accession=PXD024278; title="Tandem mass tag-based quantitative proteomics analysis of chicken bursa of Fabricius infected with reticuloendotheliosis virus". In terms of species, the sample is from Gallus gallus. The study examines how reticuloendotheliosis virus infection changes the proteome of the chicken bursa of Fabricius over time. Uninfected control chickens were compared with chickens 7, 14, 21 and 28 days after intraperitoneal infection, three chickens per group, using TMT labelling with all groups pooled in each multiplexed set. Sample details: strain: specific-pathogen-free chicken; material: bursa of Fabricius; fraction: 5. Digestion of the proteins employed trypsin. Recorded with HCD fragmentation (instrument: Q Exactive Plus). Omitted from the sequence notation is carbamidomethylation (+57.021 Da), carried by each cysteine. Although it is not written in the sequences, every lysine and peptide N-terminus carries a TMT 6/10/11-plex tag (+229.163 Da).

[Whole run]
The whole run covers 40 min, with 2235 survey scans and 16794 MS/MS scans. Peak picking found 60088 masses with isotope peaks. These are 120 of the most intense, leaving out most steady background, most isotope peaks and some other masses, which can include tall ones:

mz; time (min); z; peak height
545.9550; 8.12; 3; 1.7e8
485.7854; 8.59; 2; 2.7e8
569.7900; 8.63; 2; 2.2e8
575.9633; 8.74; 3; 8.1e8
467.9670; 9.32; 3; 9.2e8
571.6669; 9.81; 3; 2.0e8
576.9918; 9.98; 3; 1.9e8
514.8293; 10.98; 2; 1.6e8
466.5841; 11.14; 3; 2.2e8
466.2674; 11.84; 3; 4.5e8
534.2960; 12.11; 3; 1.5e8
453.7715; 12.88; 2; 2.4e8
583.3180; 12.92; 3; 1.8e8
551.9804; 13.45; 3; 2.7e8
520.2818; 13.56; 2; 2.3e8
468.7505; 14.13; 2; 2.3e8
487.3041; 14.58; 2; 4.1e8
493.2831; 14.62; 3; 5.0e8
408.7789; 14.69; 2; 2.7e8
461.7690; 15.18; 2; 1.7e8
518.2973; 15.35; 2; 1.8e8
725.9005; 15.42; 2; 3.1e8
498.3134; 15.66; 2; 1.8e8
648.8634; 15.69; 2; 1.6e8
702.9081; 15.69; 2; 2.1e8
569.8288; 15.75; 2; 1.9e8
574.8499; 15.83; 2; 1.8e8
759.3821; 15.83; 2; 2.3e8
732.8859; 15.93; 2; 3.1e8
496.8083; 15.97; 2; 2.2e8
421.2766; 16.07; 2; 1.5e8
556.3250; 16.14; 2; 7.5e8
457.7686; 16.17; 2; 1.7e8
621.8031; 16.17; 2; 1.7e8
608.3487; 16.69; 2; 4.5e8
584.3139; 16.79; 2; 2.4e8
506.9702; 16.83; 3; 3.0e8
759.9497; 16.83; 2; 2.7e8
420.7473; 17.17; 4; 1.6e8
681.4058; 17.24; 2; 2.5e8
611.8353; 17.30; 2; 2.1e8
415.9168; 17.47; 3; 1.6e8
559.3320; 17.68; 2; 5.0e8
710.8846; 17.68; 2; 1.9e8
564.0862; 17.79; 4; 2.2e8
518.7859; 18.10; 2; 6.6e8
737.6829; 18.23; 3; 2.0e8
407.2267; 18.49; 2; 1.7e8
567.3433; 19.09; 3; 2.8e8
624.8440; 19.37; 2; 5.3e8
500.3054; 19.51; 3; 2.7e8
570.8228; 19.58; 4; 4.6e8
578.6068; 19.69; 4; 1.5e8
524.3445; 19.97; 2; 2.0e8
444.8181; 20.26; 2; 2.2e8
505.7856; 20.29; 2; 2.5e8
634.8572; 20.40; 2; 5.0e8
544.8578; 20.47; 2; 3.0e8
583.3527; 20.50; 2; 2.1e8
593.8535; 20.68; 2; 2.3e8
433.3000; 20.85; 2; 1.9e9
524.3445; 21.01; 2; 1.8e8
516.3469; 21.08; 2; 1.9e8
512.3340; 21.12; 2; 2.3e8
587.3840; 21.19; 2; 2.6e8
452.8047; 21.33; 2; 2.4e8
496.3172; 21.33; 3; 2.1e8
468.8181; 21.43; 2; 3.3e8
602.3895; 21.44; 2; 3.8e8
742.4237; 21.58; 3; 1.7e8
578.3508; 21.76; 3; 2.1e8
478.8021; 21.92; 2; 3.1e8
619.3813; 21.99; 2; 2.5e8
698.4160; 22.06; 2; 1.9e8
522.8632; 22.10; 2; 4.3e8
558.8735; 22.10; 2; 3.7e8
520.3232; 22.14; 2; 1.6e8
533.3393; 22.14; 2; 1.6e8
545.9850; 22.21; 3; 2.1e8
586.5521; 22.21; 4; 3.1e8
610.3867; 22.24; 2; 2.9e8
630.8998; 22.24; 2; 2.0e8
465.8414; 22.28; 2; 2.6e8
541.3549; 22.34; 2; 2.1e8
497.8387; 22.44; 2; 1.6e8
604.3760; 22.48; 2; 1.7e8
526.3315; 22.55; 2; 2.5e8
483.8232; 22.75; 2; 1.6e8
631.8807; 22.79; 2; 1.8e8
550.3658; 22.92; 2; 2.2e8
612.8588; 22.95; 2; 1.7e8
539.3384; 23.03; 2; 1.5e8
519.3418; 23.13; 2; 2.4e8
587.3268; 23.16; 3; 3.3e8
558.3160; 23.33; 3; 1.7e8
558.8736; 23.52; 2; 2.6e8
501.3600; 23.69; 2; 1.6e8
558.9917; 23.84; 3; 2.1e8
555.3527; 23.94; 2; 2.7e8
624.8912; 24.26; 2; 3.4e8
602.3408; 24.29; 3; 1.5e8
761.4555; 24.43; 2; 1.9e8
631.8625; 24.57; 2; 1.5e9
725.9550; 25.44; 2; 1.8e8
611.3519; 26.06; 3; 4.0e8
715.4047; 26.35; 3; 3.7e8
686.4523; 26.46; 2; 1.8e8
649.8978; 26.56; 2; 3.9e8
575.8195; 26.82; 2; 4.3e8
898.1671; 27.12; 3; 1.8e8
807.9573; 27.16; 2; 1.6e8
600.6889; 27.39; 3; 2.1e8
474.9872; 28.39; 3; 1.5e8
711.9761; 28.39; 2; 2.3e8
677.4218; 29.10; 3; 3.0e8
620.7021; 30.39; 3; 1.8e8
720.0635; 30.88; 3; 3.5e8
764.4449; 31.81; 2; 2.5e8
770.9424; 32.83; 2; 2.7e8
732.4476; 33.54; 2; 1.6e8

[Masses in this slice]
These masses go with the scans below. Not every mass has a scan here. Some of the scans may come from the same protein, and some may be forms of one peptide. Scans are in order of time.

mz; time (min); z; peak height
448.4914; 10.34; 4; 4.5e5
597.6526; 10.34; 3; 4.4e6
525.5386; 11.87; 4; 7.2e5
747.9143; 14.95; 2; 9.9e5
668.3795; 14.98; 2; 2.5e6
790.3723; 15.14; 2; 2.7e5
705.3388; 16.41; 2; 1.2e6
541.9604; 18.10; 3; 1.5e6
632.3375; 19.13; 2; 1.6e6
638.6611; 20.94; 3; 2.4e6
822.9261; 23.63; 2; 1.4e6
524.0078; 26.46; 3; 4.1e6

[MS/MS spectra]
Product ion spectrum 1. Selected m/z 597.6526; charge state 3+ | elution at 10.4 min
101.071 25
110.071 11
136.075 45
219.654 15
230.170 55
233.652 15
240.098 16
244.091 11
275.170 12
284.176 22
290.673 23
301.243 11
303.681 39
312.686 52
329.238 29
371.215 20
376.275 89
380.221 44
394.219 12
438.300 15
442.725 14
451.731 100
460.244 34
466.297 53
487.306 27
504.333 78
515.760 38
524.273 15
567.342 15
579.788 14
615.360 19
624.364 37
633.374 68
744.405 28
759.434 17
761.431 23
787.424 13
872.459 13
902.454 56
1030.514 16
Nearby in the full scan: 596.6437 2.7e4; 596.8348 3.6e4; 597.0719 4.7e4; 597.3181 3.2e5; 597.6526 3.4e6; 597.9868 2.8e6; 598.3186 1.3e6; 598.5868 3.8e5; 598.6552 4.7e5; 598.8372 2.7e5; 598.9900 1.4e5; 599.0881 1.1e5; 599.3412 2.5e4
Ion assignments:
y(1) 376.275
y(2) 504.333
y(3) 633.374
y(4) 761.431
b(1) 329.238
b(2) 466.297
b(2)++ 233.652
b(3) 567.342
b(3)++ 284.176
b(4) 624.364
b(4)++ 312.686
b(5) 787.424
b(5)++ 394.219
b(6) 902.454
b(6)++ 451.731
b(7) 1030.514
b(7)++ 515.760
b(8)++ 579.788
y(2)-NH3 487.306
y(3)-H2O 615.360
y(4)-NH3 744.405
y(5)-NH3 872.459
b(3)-H2O++ 275.170
b(4)-H2O++ 303.681
b(6)-H2O++ 442.725
a(1) 301.243
a(2) 438.300
a(5) 759.434
internal DQ 244.091
imm Q 101.071
imm H 110.071
imm Y 136.075
intact tag 230.170
Best hit: VHTGYDQQEQK - 0.99
Protein: non-specific serine/threonine protein kinase (PAK4, A0A8V0Y955)

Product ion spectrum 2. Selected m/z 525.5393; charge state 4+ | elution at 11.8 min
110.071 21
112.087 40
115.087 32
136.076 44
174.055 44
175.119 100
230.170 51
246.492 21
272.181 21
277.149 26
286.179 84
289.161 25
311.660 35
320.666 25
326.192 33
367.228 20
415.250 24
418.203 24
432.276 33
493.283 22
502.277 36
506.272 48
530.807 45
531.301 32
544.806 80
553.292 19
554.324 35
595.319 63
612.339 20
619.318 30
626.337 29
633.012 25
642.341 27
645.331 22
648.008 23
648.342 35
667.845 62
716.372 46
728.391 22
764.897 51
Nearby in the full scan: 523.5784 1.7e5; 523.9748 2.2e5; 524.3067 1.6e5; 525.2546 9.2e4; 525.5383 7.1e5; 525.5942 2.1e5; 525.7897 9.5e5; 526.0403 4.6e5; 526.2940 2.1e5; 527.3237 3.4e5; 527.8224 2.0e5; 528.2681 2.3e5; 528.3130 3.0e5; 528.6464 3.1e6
Ion assignments:
y(1) 175.119
y(5) 595.319
y(8)++ 506.272
y(10)++ 619.318
y(11)++ 667.845
y(12)++ 716.372
y(13)++ 764.897
b(3) 415.250
b(4)++ 286.179
b(9)++ 544.806
b(10)++ 626.337
b(12)+++ 502.277
b(16)+++ 642.341
y(5)-H2O++ 289.161
b(4)-NH3 554.324
b(5)-NH3++ 326.192
imm R-NH3 112.087
imm Y 136.076
intact tag 230.170
Best hit: AGGRPPPPEYPRPPPER - 0.99
Protein: non-specific serine/threonine protein kinase (PAK4, A0A8V0Y955)

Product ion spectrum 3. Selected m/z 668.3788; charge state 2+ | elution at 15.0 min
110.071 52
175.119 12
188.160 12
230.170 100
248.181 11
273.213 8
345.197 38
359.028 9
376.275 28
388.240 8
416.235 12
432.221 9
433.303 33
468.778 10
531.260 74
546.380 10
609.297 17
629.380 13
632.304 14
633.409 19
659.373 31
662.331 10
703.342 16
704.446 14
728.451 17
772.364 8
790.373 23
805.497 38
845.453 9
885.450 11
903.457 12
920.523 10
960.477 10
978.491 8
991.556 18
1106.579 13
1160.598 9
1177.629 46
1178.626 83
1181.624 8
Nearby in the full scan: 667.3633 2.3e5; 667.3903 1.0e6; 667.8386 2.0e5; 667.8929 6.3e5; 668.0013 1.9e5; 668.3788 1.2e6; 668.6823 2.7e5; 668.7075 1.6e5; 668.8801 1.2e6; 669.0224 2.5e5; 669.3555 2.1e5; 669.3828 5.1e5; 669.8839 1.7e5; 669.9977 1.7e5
Ion assignments:
y(1) 376.275
y(3) 546.380
y(4) 633.409
y(5) 704.446
y(6) 805.497
y(7) 920.523
y(8) 991.556
b(1) 345.197
b(2) 416.235
b(3) 531.260
b(4) 632.304
b(5) 703.342
b(6) 790.373
b(7) 903.457
b(8) 960.477
b(6)-H2O 772.364
b(7)-H2O 885.450
a(2) 388.240
precursor-H2O++ 659.373
intact tag 230.170
Best hit: DADTASLGK - 0.99
Protein: Vacuolar protein sorting-associated protein 18 homolog (VPS18, A0A8V0ZV73)

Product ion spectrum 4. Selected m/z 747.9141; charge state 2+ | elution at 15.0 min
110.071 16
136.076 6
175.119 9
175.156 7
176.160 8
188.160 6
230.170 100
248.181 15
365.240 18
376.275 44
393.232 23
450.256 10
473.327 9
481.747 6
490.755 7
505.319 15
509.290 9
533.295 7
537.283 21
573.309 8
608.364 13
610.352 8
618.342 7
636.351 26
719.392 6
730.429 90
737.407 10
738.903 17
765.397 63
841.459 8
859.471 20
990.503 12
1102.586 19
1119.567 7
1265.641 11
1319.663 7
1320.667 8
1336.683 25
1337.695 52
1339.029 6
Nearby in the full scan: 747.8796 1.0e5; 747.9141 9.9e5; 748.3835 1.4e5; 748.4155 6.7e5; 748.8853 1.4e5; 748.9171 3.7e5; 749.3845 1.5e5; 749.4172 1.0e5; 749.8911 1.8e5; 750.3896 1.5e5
Ion assignments:
y(1) 376.275
y(2) 505.319
y(4) 730.429
y(5) 859.471
y(8) 1102.586
b(1) 393.232
b(2) 450.256
b(3) 537.283
b(4) 636.351
b(5) 765.397
b(7) 990.503
b(8) 1119.567
y(5)-H2O 841.459
b(4)-H2O 618.342
a(1) 365.240
a(3) 509.290
a(4) 608.364
a(5) 737.407
precursor-H2O++ 738.903
imm Y 136.076
intact tag 230.170
Best hit: YGSVEPQEK - 0.99
Protein: Vacuolar protein sorting-associated protein 18 homolog (VPS18, A0A8V0ZV73)

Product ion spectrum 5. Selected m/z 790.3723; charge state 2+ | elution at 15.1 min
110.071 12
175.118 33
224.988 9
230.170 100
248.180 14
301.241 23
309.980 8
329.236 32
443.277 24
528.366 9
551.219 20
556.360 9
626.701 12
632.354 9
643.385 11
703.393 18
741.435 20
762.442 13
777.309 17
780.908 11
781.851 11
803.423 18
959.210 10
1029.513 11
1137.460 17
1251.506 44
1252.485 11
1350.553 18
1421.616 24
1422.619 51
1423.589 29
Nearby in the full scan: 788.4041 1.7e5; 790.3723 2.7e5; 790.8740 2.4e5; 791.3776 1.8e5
Ion assignments:
y(1) 175.118
y(4) 551.219
y(6) 777.309
y(9) 1137.460
y(10) 1251.506
b(1) 329.236
b(2) 443.277
b(3) 556.360
b(4) 643.385
b(5) 803.423
b(7) 1029.513
a(1) 301.241
a(3) 528.366
precursor-NH3++ 781.851
intact tag 230.170
Best hit: VNISCPECSER - 0.99
Protein: RBR-type E3 ubiquitin transferase (RNF19A, A0A8V0YCS7)

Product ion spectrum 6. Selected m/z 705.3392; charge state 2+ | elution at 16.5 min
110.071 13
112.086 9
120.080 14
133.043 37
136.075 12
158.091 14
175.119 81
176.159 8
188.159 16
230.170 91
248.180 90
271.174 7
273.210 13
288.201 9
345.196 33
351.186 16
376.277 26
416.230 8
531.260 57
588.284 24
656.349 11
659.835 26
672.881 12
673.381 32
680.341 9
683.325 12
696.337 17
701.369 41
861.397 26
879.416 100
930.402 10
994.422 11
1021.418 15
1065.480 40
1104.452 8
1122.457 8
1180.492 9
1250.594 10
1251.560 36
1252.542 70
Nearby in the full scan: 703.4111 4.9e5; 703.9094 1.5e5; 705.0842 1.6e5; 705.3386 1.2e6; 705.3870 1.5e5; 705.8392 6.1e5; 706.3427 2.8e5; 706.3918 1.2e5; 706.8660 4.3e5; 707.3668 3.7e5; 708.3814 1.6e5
Ion assignments:
y(1) 175.119
y(2) 288.201
y(7) 879.416
y(9) 1065.480
b(1) 345.196
b(2) 416.230
b(3) 531.260
b(4) 588.284
b(5) 701.369
b(6) 861.397
b(7) 1021.418
b(8) 1122.457
y(1)-NH3 158.091
y(2)-NH3 271.174
b(8)-H2O 1104.452
precursor-H2O++ 696.337
imm R-NH3 112.086
imm C(cam) 133.043
intact tag 230.170
Best hit: DADGLCCTLR - 0.99
Protein: Tyrosine-protein kinase (ZAP70, A0A8V1AEL3)

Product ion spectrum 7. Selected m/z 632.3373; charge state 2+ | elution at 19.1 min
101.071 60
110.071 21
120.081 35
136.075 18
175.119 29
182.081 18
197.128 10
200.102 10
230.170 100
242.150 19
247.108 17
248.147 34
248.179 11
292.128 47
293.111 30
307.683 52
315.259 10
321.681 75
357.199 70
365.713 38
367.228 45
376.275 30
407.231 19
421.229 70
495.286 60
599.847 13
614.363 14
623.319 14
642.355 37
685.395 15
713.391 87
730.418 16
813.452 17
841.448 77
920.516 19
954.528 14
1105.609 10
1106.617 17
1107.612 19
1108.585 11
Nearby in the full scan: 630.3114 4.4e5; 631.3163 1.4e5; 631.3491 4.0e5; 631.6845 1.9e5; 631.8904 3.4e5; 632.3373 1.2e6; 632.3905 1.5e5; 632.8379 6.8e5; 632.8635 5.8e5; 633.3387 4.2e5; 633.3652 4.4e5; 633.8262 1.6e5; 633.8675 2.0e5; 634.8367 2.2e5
Ion assignments:
y(1) 182.081
b(1) 367.228
b(2) 495.286
b(3) 642.355
b(4) 713.391
b(4)++ 357.199
b(5) 841.448
b(5)++ 421.229
b(6) 954.528
y(2)-H2O 292.128
y(2)-NH3 293.111
a(3) 614.363
a(4) 685.395
a(5) 813.452
internal AQ 200.102
internal QL 242.150
imm Q 101.071
imm H 110.071
imm F 120.081
imm Y 136.075
intact tag 230.170
Best hit: HQFAQLQY - 0.95
Protein: Mitogen-activated protein kinase kinase kinase 3 (MAP3K3, A0A3Q2TZP2)

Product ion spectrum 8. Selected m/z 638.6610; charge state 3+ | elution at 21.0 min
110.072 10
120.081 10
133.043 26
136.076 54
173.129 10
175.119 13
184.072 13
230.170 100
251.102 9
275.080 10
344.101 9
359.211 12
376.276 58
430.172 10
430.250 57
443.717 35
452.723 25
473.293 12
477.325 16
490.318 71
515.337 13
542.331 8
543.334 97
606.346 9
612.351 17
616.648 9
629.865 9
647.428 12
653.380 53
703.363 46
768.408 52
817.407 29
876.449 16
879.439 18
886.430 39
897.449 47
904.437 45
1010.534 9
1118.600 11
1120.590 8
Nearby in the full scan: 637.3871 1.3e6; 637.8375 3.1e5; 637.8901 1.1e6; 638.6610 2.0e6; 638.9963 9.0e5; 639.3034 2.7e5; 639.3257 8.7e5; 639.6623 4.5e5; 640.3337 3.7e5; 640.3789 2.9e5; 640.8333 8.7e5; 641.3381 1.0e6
Ion assignments:
y(1) 376.276
y(2) 490.318
y(3) 653.380
y(4) 768.408
y(5) 897.449
y(6) 1010.534
b(1) 359.211
b(2) 430.250
b(3) 543.334
b(4) 703.363
b(5) 817.407
b(6) 904.437
y(2)-NH3 473.293
y(5)-H2O 879.439
b(6)-H2O 886.430
a(3) 515.337
a(6) 876.449
internal CN 275.080
imm C(cam) 133.043
imm Y 136.076
intact tag 230.170
Best hit: EAICNSLEDYNK - 0.99
Protein: Vacuolar protein sorting-associated protein 18 homolog (VPS18, A0A8V0ZV73)

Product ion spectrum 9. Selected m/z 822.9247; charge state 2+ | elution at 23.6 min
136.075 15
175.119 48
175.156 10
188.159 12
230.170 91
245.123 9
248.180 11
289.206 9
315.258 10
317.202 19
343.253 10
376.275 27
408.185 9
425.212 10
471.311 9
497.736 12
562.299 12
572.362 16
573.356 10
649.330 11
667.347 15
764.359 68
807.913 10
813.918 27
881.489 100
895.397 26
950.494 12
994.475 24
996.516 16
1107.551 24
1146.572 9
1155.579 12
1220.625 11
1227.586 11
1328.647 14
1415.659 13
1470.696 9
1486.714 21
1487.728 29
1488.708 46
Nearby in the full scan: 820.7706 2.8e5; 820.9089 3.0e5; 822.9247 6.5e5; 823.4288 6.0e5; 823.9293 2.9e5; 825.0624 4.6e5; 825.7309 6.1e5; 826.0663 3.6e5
Ion assignments: none
Best hit: no confident match

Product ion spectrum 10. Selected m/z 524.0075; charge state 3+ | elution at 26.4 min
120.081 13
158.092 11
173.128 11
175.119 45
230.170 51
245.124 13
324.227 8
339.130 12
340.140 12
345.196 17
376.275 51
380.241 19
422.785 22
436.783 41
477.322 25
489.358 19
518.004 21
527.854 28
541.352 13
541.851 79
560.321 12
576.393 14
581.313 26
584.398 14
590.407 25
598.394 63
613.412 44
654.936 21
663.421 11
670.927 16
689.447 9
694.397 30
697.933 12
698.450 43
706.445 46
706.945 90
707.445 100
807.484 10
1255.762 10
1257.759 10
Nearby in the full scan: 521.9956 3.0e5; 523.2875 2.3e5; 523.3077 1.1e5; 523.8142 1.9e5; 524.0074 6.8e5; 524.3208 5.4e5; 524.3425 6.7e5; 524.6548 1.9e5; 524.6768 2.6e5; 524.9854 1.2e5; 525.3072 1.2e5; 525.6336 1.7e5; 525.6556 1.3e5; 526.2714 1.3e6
Ion assignments:
y(1) 175.119
y(6) 698.450
y(9)++ 613.412
b(1) 345.196
b(3)++ 380.241
b(4)++ 436.783
b(6)++ 541.851
b(7)++ 598.394
b(8)++ 654.936
y(1)-NH3 158.092
y(2)-NH3 245.124
y(8)-NH3++ 576.393
b(9)-H2O++ 689.447
precursor-H2O+++ 518.004
internal LPL 324.227
intact tag 230.170
Best hit: DGKLPLLLSR - 0.99
Protein: Cytosolic purine 5'-nucleotidase (NT5C2, Q5ZIZ4)

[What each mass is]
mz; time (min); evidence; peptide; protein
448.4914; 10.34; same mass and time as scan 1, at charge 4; VHTGYDQQEQK; PAK4
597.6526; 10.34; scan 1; VHTGYDQQEQK; PAK4
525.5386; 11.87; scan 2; AGGRPPPPEYPRPPPER; PAK4
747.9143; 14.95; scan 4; YGSVEPQEK; VPS18
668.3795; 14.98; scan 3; DADTASLGK; VPS18
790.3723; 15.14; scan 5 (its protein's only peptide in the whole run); VNISCPECSER; RNF19A (rests on one peptide)
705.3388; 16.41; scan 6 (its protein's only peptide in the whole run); DADGLCCTLR; ZAP70 (rests on one peptide)
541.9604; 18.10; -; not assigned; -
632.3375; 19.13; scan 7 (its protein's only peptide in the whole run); HQFAQLQY; MAP3K3 (rests on one peptide)
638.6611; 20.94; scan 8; EAICNSLEDYNK; VPS18
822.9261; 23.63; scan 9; not assigned; -
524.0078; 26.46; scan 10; DGKLPLLLSR; NT5C2

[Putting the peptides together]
- Scans 1 and 2: 2 peptides of non-specific serine/threonine protein kinase (PAK4, A0A8V0Y955). These scans cover residues 125-135 and 267-283 of its 746 residues.
- Scans 3, 4 and 8: 3 peptides of Vacuolar protein sorting-associated protein 18 homolog (VPS18, A0A8V0ZV73). These scans cover residues 803-814, 844-852 and 917-925 of its 974 residues.